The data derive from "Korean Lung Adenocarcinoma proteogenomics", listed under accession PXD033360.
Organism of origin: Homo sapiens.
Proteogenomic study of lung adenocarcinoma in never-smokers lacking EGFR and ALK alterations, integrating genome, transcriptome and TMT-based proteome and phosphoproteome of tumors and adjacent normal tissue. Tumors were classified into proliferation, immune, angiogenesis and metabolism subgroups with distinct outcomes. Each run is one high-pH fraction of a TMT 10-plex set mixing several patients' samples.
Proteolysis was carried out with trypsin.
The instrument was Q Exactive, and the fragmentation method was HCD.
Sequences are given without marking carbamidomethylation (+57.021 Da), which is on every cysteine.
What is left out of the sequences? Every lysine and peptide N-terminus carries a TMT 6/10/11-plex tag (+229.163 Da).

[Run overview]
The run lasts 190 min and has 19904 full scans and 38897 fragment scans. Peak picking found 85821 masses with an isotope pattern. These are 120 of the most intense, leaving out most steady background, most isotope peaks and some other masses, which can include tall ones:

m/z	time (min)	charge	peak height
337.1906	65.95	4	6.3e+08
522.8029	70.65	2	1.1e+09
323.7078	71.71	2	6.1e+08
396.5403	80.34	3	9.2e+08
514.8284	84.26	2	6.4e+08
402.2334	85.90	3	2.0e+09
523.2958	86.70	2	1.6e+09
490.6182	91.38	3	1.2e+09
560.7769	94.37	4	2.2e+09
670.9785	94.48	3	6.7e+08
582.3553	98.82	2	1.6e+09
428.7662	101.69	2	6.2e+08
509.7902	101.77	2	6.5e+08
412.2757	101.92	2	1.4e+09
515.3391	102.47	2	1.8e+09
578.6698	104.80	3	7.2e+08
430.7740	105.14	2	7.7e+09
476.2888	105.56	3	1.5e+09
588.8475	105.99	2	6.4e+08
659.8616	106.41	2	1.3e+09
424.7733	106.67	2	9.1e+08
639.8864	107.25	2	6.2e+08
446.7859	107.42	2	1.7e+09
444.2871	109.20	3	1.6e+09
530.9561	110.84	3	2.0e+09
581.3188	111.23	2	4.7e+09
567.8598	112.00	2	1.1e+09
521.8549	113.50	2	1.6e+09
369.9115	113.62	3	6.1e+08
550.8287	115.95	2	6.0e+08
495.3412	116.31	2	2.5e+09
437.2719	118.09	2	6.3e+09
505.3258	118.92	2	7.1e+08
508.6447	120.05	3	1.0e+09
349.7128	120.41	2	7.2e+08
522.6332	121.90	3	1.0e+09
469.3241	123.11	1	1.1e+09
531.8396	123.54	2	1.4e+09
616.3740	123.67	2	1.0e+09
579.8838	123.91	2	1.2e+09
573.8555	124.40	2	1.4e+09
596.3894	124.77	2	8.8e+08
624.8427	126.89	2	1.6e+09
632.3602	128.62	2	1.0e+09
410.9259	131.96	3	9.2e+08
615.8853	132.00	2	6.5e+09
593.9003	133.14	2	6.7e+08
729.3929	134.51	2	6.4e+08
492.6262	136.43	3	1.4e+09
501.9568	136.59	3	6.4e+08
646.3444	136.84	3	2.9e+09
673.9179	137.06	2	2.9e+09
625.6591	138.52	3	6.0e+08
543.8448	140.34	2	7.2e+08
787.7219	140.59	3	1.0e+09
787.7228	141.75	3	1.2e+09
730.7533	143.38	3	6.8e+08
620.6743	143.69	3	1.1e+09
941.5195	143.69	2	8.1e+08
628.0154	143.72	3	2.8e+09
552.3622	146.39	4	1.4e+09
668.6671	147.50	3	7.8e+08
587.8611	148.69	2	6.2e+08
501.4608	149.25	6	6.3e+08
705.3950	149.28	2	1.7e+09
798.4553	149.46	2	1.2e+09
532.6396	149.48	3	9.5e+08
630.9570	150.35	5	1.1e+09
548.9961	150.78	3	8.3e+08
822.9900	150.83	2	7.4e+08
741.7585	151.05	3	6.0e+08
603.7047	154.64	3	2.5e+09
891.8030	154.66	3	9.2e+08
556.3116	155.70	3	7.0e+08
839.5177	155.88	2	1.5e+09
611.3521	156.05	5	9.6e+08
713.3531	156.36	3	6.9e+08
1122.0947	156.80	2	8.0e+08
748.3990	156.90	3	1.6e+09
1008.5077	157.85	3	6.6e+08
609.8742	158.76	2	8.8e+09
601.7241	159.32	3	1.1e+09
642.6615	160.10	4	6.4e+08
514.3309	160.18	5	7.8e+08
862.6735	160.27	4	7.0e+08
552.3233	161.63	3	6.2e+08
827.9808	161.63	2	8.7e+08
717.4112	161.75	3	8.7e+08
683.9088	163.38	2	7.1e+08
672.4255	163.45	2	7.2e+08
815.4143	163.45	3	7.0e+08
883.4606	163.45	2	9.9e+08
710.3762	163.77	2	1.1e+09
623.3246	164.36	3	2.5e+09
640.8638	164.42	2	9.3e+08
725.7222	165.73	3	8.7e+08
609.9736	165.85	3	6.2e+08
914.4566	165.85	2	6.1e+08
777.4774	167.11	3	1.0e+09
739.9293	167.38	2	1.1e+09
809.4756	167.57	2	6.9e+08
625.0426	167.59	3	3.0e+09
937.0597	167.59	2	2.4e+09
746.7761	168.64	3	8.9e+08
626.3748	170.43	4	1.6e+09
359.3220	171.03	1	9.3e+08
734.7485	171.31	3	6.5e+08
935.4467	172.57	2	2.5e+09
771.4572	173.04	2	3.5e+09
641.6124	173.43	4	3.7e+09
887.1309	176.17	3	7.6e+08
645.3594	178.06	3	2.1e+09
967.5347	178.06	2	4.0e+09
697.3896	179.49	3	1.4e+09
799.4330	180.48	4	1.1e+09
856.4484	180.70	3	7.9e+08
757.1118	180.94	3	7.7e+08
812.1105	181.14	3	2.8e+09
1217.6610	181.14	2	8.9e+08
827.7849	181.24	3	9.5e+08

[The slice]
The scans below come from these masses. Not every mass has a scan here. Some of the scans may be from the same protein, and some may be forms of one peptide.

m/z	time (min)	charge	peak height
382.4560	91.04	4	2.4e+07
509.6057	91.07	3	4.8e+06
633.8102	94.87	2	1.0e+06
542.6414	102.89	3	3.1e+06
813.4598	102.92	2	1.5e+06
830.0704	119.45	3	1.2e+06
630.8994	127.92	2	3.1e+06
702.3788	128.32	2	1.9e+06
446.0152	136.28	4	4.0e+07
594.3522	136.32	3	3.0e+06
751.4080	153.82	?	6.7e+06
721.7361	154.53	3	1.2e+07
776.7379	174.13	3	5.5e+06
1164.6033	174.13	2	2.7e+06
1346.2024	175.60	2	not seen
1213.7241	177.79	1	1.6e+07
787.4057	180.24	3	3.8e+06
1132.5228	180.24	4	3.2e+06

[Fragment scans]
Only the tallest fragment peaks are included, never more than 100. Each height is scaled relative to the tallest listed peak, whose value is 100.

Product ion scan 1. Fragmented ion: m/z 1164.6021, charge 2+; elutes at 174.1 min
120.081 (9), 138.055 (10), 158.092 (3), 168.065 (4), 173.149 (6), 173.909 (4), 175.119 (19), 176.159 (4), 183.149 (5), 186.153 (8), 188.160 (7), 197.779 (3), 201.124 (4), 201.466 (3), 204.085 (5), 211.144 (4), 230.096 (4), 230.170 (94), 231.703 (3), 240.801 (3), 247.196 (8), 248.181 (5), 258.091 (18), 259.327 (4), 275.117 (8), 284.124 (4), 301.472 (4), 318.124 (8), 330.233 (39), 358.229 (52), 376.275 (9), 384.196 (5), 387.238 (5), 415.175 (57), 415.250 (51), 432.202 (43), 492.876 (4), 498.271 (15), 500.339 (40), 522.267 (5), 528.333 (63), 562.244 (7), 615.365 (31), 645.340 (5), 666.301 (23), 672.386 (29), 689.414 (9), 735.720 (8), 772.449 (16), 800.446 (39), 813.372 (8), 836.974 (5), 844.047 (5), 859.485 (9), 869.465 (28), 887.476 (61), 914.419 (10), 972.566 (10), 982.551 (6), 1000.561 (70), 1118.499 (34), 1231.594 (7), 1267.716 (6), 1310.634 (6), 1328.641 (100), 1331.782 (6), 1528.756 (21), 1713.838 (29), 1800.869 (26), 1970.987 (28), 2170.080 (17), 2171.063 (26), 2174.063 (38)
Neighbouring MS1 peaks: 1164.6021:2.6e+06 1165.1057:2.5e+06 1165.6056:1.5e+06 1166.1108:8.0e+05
Matched peaks: y1 +R 175.119, y3 +PC 432.202, y5 +SF 666.301, y6 +F 813.372, y7 +T 914.419, y9 +GF 1118.499, y10 +L 1231.594, y11 +P 1328.641, y13 +SL 1528.756, y15 +GQ 1713.838, y16 +S 1800.869, y18 +GL 1970.987, b1 +Q 358.229, b2 +G 415.250, b3 +L 528.333, b4 +S 615.365, b5 +G 672.386, b6 +Q 800.446, b7 +S 887.476, b8 +L 1000.561, b11 +PLG 1267.716, y1-NH3 158.092, y2-NH3 318.124, y3-NH3 415.175, y4-NH3 562.244, y11-H2O 1310.634, b7-H2O 869.465, b8-H2O 982.551, a1 330.233, a3 500.339, a6 772.449, a7 859.485, a8 972.566, int(LP-CO) 183.149, int(LS) 201.124, int(LP) 211.144, int(PC-CO) 230.096, int(PC) 258.091, immonium F 120.081, cleaved tag 230.170
Best match: QGLSGQSLPLGFTFSFPCR
Estimated confidence: 0.99
From: Hexokinase-3 (HK3, P52790)

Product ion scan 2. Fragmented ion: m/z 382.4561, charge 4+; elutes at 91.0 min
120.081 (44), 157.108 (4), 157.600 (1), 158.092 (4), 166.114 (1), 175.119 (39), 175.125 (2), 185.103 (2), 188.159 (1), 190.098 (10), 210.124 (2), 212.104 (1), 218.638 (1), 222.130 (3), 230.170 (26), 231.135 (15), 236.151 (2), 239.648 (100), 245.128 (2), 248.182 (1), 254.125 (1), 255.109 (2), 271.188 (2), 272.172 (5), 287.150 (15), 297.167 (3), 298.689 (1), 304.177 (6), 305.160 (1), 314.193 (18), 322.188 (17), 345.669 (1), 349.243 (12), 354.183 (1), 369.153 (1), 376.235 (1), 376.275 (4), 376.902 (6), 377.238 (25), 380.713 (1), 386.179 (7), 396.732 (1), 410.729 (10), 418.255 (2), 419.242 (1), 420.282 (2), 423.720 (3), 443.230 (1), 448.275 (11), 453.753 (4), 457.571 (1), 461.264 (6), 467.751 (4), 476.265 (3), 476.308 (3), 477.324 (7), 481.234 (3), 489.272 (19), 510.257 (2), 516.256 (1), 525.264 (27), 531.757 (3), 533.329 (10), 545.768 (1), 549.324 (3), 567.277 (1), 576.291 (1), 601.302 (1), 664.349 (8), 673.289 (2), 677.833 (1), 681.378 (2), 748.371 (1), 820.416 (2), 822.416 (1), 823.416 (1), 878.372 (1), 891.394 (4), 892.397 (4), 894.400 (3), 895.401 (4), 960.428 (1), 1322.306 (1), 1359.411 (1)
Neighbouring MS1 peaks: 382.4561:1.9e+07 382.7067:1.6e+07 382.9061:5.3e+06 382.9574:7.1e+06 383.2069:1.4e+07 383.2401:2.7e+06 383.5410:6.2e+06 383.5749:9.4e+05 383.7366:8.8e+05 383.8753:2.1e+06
Matched peaks: y1 +R 175.119, y2(2+) +R 166.114, y3(2+) +F 239.648, y5(2+) +ND 354.183, b1 +F 377.238, b2 +A 448.275, b3 +T 549.324, b4 +D 664.349, b5(2+) +R 410.729, b6(2+) +N 467.751, b7(2+) +D 525.264, y1-H2O 157.108, y1-NH3 158.092, y2-NH3 314.193, y2-NH3(2+) 157.600, y3-NH3 461.264, y3-NH3(2+) 231.135, y4-NH3 576.291, y5-NH3(2+) 345.669, y6-NH3(2+) 423.720, y7-NH3(2+) 481.234, y8-NH3(2+) 531.757, y9-NH3(2+) 567.277, b7-H2O(2+) 516.256, a1 349.243, a2 420.282, int(FR) 304.177, int(DRN) 386.179, immonium F 120.081, cleaved tag 230.170
Best match: FATDRNDFRR
Estimated confidence: 0.99
From: Mitochondrial import receptor subunit TOM6 homolog (TOMM6, Q96B49)

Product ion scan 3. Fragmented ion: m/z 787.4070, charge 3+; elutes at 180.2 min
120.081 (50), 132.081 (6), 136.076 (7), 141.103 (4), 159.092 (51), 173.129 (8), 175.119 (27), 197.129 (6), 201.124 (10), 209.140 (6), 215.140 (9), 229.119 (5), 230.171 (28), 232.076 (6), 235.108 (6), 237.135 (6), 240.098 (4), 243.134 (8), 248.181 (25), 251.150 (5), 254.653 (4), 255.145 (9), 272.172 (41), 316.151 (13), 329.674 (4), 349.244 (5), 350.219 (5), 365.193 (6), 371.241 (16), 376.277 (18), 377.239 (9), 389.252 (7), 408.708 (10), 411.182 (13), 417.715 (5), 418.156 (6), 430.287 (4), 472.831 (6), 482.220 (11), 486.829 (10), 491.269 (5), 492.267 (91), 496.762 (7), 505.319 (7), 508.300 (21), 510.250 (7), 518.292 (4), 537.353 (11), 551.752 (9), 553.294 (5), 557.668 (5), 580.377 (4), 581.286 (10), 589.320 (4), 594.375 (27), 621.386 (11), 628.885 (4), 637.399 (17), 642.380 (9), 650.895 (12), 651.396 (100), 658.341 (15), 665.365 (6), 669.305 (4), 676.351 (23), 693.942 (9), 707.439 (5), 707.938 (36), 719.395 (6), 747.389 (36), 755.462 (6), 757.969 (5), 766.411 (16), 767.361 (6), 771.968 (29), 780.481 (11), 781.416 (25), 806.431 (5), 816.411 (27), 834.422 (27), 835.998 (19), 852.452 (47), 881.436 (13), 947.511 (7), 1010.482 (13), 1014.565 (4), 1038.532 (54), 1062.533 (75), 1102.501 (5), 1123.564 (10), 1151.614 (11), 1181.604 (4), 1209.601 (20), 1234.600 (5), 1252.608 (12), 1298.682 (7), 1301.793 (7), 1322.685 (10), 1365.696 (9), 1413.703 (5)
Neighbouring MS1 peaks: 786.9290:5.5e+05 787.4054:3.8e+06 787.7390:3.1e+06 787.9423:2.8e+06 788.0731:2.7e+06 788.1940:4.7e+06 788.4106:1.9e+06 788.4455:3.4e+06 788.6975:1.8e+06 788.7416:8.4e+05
Matched peaks: y1 +R 175.119, y2 +P 272.172, y3 +V 371.241, y4 +H 508.300, y4(2+) 254.653, y5 +I 621.386, y6 +C 781.416, y7 +A 852.452, y8 +W 1038.532, y9 +L 1151.614, y10 +F 1298.682, y11 +D 1413.703, b1 +F 377.239, b2 +D 492.267, b3 +P 589.320, b4 +S 676.351, b5 +A 747.389, b6 +S 834.422, b7 +L 947.511, b8 +D 1062.533, b9 +F 1209.601, b10 +L 1322.685, y2-NH3 255.145, y4-NH3 491.269, b4-H2O 658.341, b6-H2O 816.411, a1 349.244, a5 719.395, a6 806.431, a9 1181.604, int(SL-CO) 173.129, int(VP) 197.129, int(SL) 201.124, int(HV-CO) 209.140, int(LD) 229.119, int(AC) 232.076, int(HV) 237.135, int(IH) 251.150, int(SLD) 316.151, int(IHV) 350.219, int(CIH) 411.182, int(WAC) 418.156, int(ACIH) 482.220, int(CIHV) 510.250, immonium F 120.081, immonium W 159.092, cleaved tag 230.171
Best match: FDPSASLDFLWACIHVPR
Estimated confidence: 0.99
From: Integrator complex subunit 1 (INTS1, Q8N201)

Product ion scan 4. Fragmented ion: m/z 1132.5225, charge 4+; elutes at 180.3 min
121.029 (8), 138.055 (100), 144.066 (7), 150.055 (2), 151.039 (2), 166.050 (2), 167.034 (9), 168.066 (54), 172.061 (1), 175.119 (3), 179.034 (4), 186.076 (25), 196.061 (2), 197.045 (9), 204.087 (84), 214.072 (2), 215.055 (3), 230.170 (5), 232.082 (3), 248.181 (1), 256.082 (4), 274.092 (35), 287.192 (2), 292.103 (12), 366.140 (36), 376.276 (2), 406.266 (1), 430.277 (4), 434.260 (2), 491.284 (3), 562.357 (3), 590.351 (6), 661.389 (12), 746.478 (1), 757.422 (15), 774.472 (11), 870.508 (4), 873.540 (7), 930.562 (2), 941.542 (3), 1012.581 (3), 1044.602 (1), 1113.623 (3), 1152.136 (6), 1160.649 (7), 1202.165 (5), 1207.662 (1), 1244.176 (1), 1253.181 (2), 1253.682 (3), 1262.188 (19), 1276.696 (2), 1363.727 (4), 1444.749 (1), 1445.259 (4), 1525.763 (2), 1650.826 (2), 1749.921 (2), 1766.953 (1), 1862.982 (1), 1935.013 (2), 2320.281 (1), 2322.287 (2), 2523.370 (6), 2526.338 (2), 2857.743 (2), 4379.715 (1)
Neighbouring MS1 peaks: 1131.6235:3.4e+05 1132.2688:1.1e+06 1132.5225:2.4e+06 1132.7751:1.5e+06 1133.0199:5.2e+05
Matched peaks: y1 +R 175.119, y4 +AAL 430.277, y7 +PTE 757.422, y8 +L 870.508, y9 +A 941.542, y10 +A 1012.581, y11 +T 1113.623, y12 +Y 1276.696, b1 +G 287.192, b2 +F 434.260, b3 +G 491.284, b4 +V 590.351, b5 +A 661.389, b6 +I 774.472, b7 +V 873.540, b8 +G 930.562, b9 +N 1044.602, b10 +Y 1207.662, a2 406.266, a4 562.357, a6 746.478, HexNAc fragment oxonium 138.055, HexNAc fragment oxonium 144.066, HexNAc-2H2O oxonium 168.066, HexNAc-H2O oxonium 186.076, HexNAc oxonium 204.087, NeuAc-H2O oxonium 274.092, NeuAc oxonium 292.103, HexHexNAc oxonium 366.140, Y0(2+) 1160.649, Y1(2+) 1262.188, Y2(2+) 1363.727, Y3(2+) 1444.749, Y0 2320.281, Y1 2523.370, cleaved tag 230.170, Y3(2+)+i 1445.259
Best match: GFGVAIVGN(+2204.77)YTAALPTEAALR isolated at M+2
Estimated confidence: 0.90
From: N-acetylmuramoyl-L-alanine amidase (PGLYRP2, Q96PD5)

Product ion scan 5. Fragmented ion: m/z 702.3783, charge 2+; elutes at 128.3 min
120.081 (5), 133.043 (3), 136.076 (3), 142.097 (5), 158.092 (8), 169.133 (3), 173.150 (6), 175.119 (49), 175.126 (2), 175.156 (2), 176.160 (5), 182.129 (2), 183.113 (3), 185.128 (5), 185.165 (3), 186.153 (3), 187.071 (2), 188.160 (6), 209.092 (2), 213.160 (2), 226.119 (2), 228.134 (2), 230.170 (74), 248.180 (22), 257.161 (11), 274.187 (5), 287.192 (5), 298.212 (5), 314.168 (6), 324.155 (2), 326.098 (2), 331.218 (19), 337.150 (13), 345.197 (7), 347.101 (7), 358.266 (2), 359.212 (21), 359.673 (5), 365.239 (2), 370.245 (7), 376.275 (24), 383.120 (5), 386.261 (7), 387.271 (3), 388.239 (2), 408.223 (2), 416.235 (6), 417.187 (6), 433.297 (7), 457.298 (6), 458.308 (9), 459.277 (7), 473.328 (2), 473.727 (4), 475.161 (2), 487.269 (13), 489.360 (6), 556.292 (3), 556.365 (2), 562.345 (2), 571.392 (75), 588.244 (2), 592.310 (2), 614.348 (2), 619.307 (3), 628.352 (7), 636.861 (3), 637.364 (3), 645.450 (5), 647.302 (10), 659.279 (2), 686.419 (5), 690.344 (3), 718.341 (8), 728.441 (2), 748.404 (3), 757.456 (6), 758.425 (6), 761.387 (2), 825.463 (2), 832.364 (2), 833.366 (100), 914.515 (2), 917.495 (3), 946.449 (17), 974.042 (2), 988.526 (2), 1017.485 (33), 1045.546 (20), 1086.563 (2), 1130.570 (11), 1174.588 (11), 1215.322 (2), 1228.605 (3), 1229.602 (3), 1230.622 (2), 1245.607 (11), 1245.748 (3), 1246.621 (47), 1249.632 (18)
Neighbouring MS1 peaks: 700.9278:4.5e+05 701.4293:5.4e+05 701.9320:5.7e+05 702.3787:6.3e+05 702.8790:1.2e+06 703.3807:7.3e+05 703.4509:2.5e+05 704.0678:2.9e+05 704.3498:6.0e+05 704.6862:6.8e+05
Matched peaks: y1 +R 175.119, y2 +V 274.187, y3 +L 387.271, y4 +A 458.308, y5 +I 571.392, y6 +D 686.419, y7 +A 757.456, y8 +C 917.495, y9 +A 988.526, y10 +G 1045.546, b1 +E 359.212, b2 +G 416.235, b3 +A 487.269, b4 +C 647.302, b5 +A 718.341, b6 +D 833.366, b7 +I 946.449, b8 +A 1017.485, b9 +L 1130.570, y1-NH3 158.092, y2-NH3 257.161, y3-NH3 370.245, a1 331.218, a2 388.239, a3 459.277, a4 619.307, a5 690.344, int(IA) 185.128, int(LV-CO) 185.165, int(AD) 187.071, int(LV) 213.160, int(IAL) 298.212, int(CAD) 347.101, immonium C(cam) 133.043, cleaved tag 230.170
Best match: EGACADIALVR
Estimated confidence: 0.99
From: Brain-specific serine protease 4 (PRSS22, Q9GZN4)

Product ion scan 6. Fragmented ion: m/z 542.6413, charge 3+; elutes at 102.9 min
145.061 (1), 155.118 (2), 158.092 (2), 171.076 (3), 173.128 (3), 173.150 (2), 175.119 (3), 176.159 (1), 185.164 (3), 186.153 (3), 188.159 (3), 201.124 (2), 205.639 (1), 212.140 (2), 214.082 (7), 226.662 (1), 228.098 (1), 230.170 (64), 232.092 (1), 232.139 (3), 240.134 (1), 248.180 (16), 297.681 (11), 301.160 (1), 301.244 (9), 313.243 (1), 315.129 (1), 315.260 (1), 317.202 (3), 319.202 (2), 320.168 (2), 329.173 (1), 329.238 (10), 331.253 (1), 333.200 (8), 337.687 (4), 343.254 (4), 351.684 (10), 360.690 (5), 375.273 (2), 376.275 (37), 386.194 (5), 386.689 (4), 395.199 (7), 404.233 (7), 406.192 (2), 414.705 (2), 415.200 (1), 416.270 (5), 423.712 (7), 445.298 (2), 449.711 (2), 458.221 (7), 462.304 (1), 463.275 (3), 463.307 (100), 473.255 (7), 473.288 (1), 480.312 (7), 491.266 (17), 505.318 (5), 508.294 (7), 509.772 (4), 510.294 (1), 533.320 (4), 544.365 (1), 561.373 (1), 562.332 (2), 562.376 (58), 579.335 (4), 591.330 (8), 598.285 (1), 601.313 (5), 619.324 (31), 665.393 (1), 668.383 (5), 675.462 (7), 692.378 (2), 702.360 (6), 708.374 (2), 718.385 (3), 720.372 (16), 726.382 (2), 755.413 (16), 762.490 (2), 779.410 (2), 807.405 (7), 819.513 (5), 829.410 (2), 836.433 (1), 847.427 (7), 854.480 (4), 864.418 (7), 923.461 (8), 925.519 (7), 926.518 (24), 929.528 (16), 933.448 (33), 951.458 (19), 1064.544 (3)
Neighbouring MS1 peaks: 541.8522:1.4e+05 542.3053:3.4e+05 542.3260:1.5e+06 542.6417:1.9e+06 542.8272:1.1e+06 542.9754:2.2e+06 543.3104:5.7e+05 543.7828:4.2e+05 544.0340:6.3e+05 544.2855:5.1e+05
Matched peaks: y1 +K 376.275, y2 +S 463.307, y3 +V 562.376, y4 +L 675.462, y5 +S 762.490, y6 +G 819.513, b1 +S 317.202, b2 +S 404.233, b3 +S 491.266, b4 +Q 619.324, b5 +T 720.372, b6 +S 807.405, b7 +G 864.418, b8 +S 951.458, b9 +L 1064.544, y2-H2O 445.298, y3-H2O 544.365, b3-H2O 473.255, b4-H2O 601.313, b5-H2O 702.360, b8-H2O 933.448, a3 463.275, a4 591.330, a5 692.378, a6 779.410, a7 836.433, a8 923.461, int(SG) 145.061, int(SL-CO) 173.128, int(SL) 201.124, int(SGS-H2O) 214.082, int(SGS) 232.092, cleaved tag 230.170
Best match: SSSQTSGSLVSK
Estimated confidence: 0.99
From: CDKN2A-interacting protein (CDKN2AIP, Q9NXV6)

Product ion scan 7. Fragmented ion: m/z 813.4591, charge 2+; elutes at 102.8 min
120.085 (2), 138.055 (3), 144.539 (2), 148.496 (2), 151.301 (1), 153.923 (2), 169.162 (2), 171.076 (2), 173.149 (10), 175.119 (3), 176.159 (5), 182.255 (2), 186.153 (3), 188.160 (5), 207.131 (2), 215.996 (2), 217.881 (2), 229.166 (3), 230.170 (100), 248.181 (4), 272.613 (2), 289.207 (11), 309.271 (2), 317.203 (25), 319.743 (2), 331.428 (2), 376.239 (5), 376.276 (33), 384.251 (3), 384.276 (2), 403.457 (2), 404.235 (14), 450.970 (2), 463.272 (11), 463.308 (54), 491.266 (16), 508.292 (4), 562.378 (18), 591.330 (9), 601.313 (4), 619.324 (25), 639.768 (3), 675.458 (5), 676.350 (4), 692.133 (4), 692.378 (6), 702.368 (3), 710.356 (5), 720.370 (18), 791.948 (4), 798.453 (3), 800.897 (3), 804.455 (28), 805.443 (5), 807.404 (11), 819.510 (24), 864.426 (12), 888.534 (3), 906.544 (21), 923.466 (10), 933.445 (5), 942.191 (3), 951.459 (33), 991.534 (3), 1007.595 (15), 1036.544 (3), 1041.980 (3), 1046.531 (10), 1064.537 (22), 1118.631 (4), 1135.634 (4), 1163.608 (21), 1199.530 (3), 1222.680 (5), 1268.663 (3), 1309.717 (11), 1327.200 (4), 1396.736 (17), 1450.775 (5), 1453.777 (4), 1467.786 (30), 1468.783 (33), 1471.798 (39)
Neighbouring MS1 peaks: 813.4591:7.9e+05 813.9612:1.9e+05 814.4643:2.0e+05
The same neutral mass as scan 6, in a different charge state and at about the same time. The peaks in common include scan 6's b7, b8, b9, y1, y2, y3, y4 and y6.
Matched peaks: y1 +K 376.276, y2 +S 463.308, y3 +V 562.378, y4 +L 675.458, y6 +GS 819.510, y7 +S 906.544, y8 +T 1007.595, y10 +SQ 1222.680, y11 +S 1309.717, b1 +S 317.203, b2 +S 404.235, b3 +S 491.266, b4 +Q 619.324, b5 +T 720.370, b6 +S 807.404, b7 +G 864.426, b8 +S 951.459, b9 +L 1064.537, b10 +V 1163.608, y7-H2O 888.534, y9-NH3 1118.631, b4-H2O 601.313, b5-H2O 702.368, b8-H2O 933.445, b9-H2O 1046.531, a1 289.207, a2 376.239, a3 463.272, a4 591.330, a5 692.378, a8 923.466, a9 1036.544, parent-H2O(2+) 804.455, cleaved tag 230.170
Best match: SSSQTSGSLVSK
Estimated confidence: 0.99
From: CDKN2A-interacting protein (CDKN2AIP, Q9NXV6)

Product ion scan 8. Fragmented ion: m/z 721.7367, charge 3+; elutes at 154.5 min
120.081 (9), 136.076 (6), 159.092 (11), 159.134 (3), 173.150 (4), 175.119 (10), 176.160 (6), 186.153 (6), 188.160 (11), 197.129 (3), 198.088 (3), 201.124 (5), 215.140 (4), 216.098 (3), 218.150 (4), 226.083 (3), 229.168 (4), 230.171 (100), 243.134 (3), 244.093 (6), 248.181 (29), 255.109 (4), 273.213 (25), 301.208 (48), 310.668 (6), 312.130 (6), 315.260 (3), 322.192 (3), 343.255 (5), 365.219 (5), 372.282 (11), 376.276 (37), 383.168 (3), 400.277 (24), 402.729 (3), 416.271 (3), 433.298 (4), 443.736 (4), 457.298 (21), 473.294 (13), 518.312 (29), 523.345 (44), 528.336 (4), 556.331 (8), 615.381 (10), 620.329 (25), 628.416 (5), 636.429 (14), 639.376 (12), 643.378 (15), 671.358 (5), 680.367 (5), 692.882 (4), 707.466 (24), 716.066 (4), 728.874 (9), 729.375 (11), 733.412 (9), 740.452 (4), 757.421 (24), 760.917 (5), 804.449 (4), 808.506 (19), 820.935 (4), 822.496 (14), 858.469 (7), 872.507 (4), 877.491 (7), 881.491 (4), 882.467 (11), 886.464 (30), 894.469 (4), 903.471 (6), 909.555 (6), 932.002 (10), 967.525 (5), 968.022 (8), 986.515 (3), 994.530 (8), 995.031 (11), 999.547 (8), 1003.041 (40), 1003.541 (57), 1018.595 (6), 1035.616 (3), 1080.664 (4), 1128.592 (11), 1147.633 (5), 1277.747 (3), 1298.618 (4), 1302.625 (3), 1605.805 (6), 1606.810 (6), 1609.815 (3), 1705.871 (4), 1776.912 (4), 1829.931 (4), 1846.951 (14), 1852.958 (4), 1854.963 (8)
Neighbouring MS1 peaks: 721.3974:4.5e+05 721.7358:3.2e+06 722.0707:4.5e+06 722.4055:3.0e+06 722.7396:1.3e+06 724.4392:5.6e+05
Matched peaks: y1 +K 376.276, y2 +F 523.345, y3 +I 636.429, y4 +A 707.466, y5 +D 822.496, y7 +GR 1035.616, y7(2+) 518.312, y9 +LE 1277.747, y9(2+) 639.376, y11(2+) +NE 760.917, y13(2+) +GW 882.467, y14(2+) +V 932.002, b1 +A 301.208, b2 +V 400.277, b3 +G 457.298, b4 +W 643.378, b5 +N 757.421, b6 +E 886.464, b7 +L 999.547, b8 +E 1128.592, b10(2+) +GR 671.358, b11(2+) +D 728.874, b13(2+) +AI 820.935, b14(2+) +F 894.469, y7-NH3 1018.595, y8-NH3 1147.633, a1 273.213, a2 372.282, a4 615.381, a6 858.469, parent-NH3(3+) 716.066, int(EL-CO) 215.140, int(NE-CO) 216.098, int(NE-H2O) 226.083, int(EL) 243.134, int(NE) 244.093, immonium F 120.081, immonium W 159.092, cleaved tag 230.171, b11(2+)+i 729.375
Best match: AVGWNELEGRDAIFK
Estimated confidence: 0.99
From: Pterin-4-alpha-carbinolamine dehydratase (PCBD1, P61457)

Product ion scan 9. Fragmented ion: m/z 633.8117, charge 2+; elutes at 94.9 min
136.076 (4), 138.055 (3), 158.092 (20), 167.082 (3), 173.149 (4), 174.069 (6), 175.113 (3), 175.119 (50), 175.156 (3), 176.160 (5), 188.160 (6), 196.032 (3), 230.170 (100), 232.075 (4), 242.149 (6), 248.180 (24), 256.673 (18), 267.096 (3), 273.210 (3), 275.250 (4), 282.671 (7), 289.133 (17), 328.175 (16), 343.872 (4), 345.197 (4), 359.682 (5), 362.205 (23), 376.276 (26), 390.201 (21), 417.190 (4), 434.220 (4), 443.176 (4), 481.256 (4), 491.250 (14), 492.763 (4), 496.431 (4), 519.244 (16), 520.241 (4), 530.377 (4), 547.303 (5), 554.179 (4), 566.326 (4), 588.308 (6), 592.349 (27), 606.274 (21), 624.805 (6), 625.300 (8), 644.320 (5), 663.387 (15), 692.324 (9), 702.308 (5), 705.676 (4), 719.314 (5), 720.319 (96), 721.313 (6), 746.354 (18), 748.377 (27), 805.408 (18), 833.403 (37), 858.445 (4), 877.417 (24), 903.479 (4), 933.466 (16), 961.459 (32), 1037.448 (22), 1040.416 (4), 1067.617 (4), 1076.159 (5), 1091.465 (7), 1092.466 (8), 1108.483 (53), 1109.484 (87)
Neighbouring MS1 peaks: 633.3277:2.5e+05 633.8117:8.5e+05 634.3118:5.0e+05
Matched peaks: y1 +R 175.119, y3 +QM 434.220, y4 +L 547.303, y6 +SN 748.377, y7 +E 877.417, b1 +C 390.201, b2 +E 519.244, b3 +S 606.274, b4 +N 720.319, b5 +L 833.403, b6 +Q 961.459, y1-NH3 158.092, y2-NH3 289.133, y3-NH3 417.190, y5-NH3 644.320, b4-H2O 702.308, a1 362.205, a2 491.250, a4 692.324, a5 805.408, a6 933.466, parent-H2O(2+) 624.805, parent-NH3(2+) 625.300, int(LQ) 242.149, cleaved tag 230.170
Best match: CESNLQMR
Estimated confidence: 0.99
From: Integrin alpha-3 (ITGA3, P26006)

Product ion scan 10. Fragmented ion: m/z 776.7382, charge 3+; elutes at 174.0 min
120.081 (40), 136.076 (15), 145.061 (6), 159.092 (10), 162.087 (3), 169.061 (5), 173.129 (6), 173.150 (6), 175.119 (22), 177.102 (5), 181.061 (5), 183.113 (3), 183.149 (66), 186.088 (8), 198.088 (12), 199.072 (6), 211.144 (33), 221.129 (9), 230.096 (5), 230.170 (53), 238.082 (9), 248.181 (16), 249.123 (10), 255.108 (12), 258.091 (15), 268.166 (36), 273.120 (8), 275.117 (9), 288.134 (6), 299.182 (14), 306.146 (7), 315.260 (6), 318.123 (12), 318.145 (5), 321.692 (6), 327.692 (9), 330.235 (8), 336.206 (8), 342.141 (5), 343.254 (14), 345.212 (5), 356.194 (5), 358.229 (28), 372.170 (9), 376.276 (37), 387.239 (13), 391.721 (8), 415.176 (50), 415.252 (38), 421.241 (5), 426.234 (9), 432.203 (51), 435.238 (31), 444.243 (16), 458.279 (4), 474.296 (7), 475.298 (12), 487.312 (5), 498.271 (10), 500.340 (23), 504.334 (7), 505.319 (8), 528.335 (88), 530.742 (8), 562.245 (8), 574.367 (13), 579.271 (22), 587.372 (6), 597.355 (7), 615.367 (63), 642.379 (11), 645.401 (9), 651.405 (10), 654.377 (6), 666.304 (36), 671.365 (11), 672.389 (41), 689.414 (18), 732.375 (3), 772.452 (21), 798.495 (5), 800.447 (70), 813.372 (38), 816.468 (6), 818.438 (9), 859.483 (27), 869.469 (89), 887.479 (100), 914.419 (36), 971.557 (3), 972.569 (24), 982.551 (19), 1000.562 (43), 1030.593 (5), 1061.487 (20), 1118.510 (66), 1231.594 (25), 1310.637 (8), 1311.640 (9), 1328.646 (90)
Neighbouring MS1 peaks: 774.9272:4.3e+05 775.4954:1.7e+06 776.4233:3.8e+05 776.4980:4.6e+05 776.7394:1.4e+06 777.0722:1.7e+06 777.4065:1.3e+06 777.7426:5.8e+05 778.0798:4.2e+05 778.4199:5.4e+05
The same neutral mass as scan 1, in a different charge state and at about the same time. The peaks in common include that scan's y1, y3, y5, y6, y7, y9, y10 and y11.
Matched peaks: y1 +R 175.119, y3 +PC 432.203, y4 +F 579.271, y5 +S 666.304, y6 +F 813.372, y7 +T 914.419, y8 +F 1061.487, y9 +G 1118.510, y10 +L 1231.594, y11 +P 1328.646, b1 +Q 358.229, b2 +G 415.252, b3 +L 528.335, b4 +S 615.367, b5 +G 672.389, b6 +Q 800.447, b7 +S 887.479, b8 +L 1000.562, y2-NH3 318.123, y3-NH3 415.176, y4-NH3 562.245, y11-H2O 1310.637, b4-H2O 597.355, b5-H2O 654.377, b7-H2O 869.469, b8-H2O 982.551, a1 330.235, a3 500.340, a4 587.372, a6 772.452, a7 859.483, a8 972.569, int(SG) 145.061, int(LP-CO) 183.149, int(GQ) 186.088, int(LP) 211.144, int(FT-CO) 221.129, int(PC-CO) 230.096, int(FT) 249.123, int(SGQ-H2O) 255.108, int(PC) 258.091, int(PLG) 268.166, int(SGQ) 273.120, int(GFT-H2O) 288.134, int(GFT) 306.146, int(QSLP) 426.234, immonium F 120.081, cleaved tag 230.170, y11-H2O+i 1311.640
Best match: QGLSGQSLPLGFTFSFPCR
Estimated confidence: 0.99
From: Hexokinase-3 (HK3, P52790)

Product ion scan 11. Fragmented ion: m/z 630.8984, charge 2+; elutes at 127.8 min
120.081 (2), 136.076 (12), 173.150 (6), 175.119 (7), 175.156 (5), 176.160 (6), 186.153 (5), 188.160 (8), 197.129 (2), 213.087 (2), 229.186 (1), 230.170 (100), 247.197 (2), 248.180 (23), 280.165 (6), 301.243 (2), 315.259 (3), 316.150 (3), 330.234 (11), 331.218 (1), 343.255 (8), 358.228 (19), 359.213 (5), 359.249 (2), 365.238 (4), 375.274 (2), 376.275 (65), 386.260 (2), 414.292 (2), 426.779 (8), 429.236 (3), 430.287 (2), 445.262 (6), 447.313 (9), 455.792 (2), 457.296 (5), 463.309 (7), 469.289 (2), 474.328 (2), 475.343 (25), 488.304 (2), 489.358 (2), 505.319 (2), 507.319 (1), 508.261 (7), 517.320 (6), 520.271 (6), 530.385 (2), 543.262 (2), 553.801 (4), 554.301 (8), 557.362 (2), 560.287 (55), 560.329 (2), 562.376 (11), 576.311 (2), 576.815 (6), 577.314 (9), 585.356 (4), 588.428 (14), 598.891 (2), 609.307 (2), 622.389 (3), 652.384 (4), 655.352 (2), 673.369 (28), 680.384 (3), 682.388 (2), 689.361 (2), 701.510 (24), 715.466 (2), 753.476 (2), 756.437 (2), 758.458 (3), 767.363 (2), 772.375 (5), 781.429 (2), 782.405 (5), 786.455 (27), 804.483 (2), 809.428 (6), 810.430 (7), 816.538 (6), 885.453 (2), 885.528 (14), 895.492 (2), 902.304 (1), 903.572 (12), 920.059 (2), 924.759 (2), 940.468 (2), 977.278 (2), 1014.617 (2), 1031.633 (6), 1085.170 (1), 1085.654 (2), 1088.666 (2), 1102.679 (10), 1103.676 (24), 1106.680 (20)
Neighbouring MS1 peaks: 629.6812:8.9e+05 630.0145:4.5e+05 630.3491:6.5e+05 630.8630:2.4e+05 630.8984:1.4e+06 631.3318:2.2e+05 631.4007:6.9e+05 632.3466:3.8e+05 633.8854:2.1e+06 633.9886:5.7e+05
Matched peaks: y1 +K 376.275, y2 +V 475.343, y3 +L 588.428, y4 +L 701.510, y5 +D 816.538, y6 +S 903.572, b1 +Q 358.228, b2 +S 445.262, b3 +D 560.287, b4 +L 673.369, b5 +L 786.455, b6 +V 885.528, y1-NH3 359.249, b3-NH3 543.262, a1 330.234, a5 758.458, parent-NH3(2+) 622.389, int(SDL) 316.150, int(SDLL) 429.236, cleaved tag 230.170
Best match: QSDLLVK
Estimated confidence: 0.99
From: Exosome complex component RRP45 (EXOSC9, Q06265)

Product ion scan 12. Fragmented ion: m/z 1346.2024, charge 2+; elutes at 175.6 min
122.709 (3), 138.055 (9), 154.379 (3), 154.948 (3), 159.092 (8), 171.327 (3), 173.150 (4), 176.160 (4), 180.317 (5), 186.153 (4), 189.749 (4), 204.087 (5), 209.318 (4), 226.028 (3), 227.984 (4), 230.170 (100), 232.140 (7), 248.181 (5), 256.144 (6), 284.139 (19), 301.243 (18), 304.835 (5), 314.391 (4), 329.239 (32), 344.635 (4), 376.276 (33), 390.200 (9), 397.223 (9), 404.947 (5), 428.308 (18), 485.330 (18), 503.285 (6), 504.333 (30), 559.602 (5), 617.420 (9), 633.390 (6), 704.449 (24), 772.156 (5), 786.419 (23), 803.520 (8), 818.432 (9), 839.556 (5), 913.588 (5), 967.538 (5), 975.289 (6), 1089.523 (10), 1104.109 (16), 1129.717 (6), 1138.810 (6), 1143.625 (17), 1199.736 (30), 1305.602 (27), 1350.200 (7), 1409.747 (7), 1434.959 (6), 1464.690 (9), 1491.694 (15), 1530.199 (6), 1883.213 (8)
Matched peaks: y1 +K 376.276, y2 +Q 504.333, y3 +I 617.420, y4 +S 704.449, y5 +V 803.520, y8 +PWI 1199.736, b1 +V 329.239, b2 +V 428.308, b3 +G 485.330, b6 +GED 786.419, b9 +STD 1089.523, b11 +SE 1305.602, b12 +W 1491.694, a1 301.243, int(WP-CO) 256.144, int(WP) 284.139, int(PWI) 397.223, immonium W 159.092, cleaved tag 230.170
Best match: VVGGEDSTDSEWPWIVSIQK isolated at M+1
Estimated confidence: 0.99
From: Brain-specific serine protease 4 (PRSS22, Q9GZN4)

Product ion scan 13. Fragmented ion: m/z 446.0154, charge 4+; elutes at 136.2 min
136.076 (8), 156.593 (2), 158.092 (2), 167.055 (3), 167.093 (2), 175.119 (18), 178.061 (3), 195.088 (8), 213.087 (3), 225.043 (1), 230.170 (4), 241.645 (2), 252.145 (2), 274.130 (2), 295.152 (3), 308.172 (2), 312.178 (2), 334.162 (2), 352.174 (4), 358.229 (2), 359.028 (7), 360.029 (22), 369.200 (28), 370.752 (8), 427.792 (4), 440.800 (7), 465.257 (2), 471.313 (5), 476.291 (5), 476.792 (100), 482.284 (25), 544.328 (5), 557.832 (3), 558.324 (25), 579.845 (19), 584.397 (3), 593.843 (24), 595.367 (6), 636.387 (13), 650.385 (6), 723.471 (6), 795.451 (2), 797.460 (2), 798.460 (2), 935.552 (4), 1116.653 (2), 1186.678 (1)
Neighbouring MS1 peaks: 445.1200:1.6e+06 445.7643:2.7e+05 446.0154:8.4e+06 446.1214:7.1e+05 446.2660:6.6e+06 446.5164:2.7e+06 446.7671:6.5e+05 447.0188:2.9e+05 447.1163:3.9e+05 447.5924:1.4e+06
Matched peaks: y1 +R 175.119, y2 +H 312.178, y2(2+) 156.593, y3 +G 369.200, y4 +L 482.284, y4(2+) 241.645, y5 +L 595.367, b2 +AG 358.229, b3 +L 471.313, b4 +L 584.397, b5(2+) +R 370.752, b7(2+) +PD 476.792, b8(2+) +Y 558.324, b9 +A 1186.678, b9(2+) 593.843, b10(2+) +L 650.385, y1-NH3 158.092, y2-NH3 295.152, y3-NH3 352.174, y4-NH3 465.257, b5-NH3 723.471, b7-NH3 935.552, b13-NH3(2+) 795.451, int(GH-CO) 167.093, int(GH) 195.088, int(PD) 213.087, int(LGH) 308.172, immonium Y 136.076, cleaved tag 230.170
Best match: AGLLRPDYALLGHR
Estimated confidence: 0.99
From: N-acetylmuramoyl-L-alanine amidase (PGLYRP2, Q96PD5)

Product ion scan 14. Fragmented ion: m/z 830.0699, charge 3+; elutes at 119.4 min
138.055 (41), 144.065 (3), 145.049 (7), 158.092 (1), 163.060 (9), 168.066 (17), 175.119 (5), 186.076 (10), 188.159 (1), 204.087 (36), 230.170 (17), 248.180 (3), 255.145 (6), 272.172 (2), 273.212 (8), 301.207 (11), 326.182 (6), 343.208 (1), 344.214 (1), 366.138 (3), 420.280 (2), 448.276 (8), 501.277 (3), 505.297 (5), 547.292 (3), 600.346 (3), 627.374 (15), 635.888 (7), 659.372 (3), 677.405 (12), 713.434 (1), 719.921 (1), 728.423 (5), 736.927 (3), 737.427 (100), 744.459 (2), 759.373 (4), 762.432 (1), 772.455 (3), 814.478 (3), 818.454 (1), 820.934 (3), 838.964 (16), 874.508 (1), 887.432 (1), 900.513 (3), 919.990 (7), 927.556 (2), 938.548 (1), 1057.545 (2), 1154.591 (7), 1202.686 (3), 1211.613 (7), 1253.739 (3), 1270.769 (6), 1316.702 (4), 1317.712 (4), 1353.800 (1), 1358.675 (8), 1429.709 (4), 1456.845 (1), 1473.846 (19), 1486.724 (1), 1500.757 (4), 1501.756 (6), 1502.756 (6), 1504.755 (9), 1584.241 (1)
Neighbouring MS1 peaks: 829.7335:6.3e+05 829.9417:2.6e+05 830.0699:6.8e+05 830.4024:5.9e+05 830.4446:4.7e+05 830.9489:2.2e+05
Matched peaks: y1 +R 175.119, y2 +P 272.172, y3 +A 343.208, y5 +TG 501.277, y6 +V 600.346, y7 +I 713.434, y8 +T 814.478, y9 +I 927.556, b1 +N 344.214, y1-NH3 158.092, y2-NH3 255.145, y3-NH3 326.182, HexNAc fragment oxonium 138.055, HexNAc fragment oxonium 144.065, HexNAc-2H2O oxonium 168.066, HexNAc-H2O oxonium 186.076, HexNAc oxonium 204.087, HexHexNAc oxonium 366.138, Y0(2+) 635.888, Y1(2+) 737.427, Y2(2+) 838.964, Y3(2+) 919.990, Y0 1270.769, Y1 1473.846, cleaved tag 230.170
Best match: N(+1216.42)ITIVTGAPR isolated at M+1
Estimated confidence: 0.90
From: Integrin alpha-3 (ITGA3, P26006)

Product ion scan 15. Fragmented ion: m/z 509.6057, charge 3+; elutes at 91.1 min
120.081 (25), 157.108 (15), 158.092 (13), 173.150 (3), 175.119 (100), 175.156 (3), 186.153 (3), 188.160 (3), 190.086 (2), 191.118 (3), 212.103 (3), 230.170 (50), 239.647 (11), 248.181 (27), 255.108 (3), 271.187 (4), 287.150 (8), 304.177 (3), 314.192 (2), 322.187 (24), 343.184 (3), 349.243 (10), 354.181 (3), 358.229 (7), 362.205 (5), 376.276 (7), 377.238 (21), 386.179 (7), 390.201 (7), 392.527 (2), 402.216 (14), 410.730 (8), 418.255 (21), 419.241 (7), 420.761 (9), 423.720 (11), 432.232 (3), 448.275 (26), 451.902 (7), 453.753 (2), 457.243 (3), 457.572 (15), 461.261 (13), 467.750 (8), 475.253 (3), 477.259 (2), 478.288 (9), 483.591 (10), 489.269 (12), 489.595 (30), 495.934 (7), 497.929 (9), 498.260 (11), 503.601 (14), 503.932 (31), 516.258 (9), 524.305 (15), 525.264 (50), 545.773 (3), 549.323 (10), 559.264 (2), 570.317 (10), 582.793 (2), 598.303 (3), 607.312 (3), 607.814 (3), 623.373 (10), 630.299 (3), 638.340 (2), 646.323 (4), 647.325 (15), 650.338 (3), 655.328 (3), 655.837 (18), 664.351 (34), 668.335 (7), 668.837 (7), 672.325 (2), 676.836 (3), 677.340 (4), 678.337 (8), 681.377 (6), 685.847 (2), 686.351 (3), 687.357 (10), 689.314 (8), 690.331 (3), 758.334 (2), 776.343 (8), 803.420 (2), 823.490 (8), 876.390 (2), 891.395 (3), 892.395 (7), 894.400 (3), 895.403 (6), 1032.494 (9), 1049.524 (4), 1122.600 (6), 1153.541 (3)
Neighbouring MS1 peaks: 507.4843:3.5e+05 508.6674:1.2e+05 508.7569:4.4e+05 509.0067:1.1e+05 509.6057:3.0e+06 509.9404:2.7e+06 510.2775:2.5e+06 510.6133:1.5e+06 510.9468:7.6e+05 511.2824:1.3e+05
Same neutral mass as scan 2, in a different charge state and at about the same time. The peaks in common include scan 2's b3, b4, b5(2+), b6(2+), b7(2+), y1, y3(2+) and y5(2+).
Matched peaks: y1 +R 175.119, y3 +FR 478.288, y3(2+) 239.647, y5(2+) +ND 354.181, y6(2+) +R 432.232, b1 +F 377.238, b2 +A 448.275, b3 +T 549.323, b4 +D 664.351, b5(2+) +R 410.730, b6(2+) +N 467.750, b7 +D 1049.524, b7(2+) 525.264, y1-H2O 157.108, y1-NH3 158.092, y2-NH3 314.192, y3-NH3 461.261, y5-NH3 690.331, y6-NH3(2+) 423.720, b5-NH3 803.420, b5-NH3(2+) 402.216, b7-NH3 1032.494, b7-H2O(2+) 516.258, b9-NH3(2+) 668.335, a1 349.243, parent-H2O(3+) 503.601, parent-NH3(3+) 503.932, int(FR) 304.177, int(DRN) 386.179, immonium F 120.081, cleaved tag 230.170, b9-NH3(2+)+i 668.837
Best match: FATDRNDFRR
Estimated confidence: 0.99
From: Mitochondrial import receptor subunit TOM6 homolog (TOMM6, Q96B49)

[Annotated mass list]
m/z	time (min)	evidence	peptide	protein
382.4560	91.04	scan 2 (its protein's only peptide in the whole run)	FATDRNDFRR	TOMM6 (rests on one peptide)
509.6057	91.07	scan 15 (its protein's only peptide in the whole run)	FATDRNDFRR	TOMM6 (rests on one peptide)
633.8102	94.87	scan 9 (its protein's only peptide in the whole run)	CESNLQMR	ITGA3 (rests on one peptide)
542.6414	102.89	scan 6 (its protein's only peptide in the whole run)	SSSQTSGSLVSK	CDKN2AIP (rests on one peptide)
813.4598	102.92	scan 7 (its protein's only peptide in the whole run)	SSSQTSGSLVSK	CDKN2AIP (rests on one peptide)
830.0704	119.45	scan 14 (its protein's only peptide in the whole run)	N(+1216.42)ITIVTGAPR isolated at M+1	ITGA3 (rests on one peptide)
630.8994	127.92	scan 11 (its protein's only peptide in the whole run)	QSDLLVK	EXOSC9 (rests on one peptide)
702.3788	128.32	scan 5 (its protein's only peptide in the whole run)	EGACADIALVR	PRSS22 (rests on one peptide)
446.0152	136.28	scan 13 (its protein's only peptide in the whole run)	AGLLRPDYALLGHR	PGLYRP2 (rests on one peptide)
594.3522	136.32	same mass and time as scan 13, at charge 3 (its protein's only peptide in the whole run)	AGLLRPDYALLGHR	PGLYRP2 (rests on one peptide)
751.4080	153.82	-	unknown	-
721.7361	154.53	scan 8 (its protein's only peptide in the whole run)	AVGWNELEGRDAIFK	PCBD1 (rests on one peptide)
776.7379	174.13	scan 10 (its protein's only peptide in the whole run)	QGLSGQSLPLGFTFSFPCR	HK3 (rests on one peptide)
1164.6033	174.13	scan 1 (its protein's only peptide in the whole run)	QGLSGQSLPLGFTFSFPCR	HK3 (rests on one peptide)
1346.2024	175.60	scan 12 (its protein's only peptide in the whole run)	VVGGEDSTDSEWPWIVSIQK isolated at M+1	PRSS22 (rests on one peptide)
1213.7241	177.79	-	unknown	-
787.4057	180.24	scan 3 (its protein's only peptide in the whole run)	FDPSASLDFLWACIHVPR	INTS1 (rests on one peptide)
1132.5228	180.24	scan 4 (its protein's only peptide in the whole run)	GFGVAIVGN(+2204.77)YTAALPTEAALR isolated at M+2	PGLYRP2 (rests on one peptide)

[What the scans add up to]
- Scans 4 and 13: 2 peptides of N-acetylmuramoyl-L-alanine amidase (PGLYRP2, Q96PD5). These scans cover residues 477-497 and 510-523 of its 576 residues.
- Scans 5 and 12: 2 peptides of Brain-specific serine protease 4 (PRSS22, Q9GZN4). These scans cover residues 50-69 and 136-146 of its 317 residues.
- Scans 9 and 14: 2 peptides of Integrin alpha-3 (ITGA3, P26006). These scans cover residues 265-274 and 621-628 of its 1051 residues.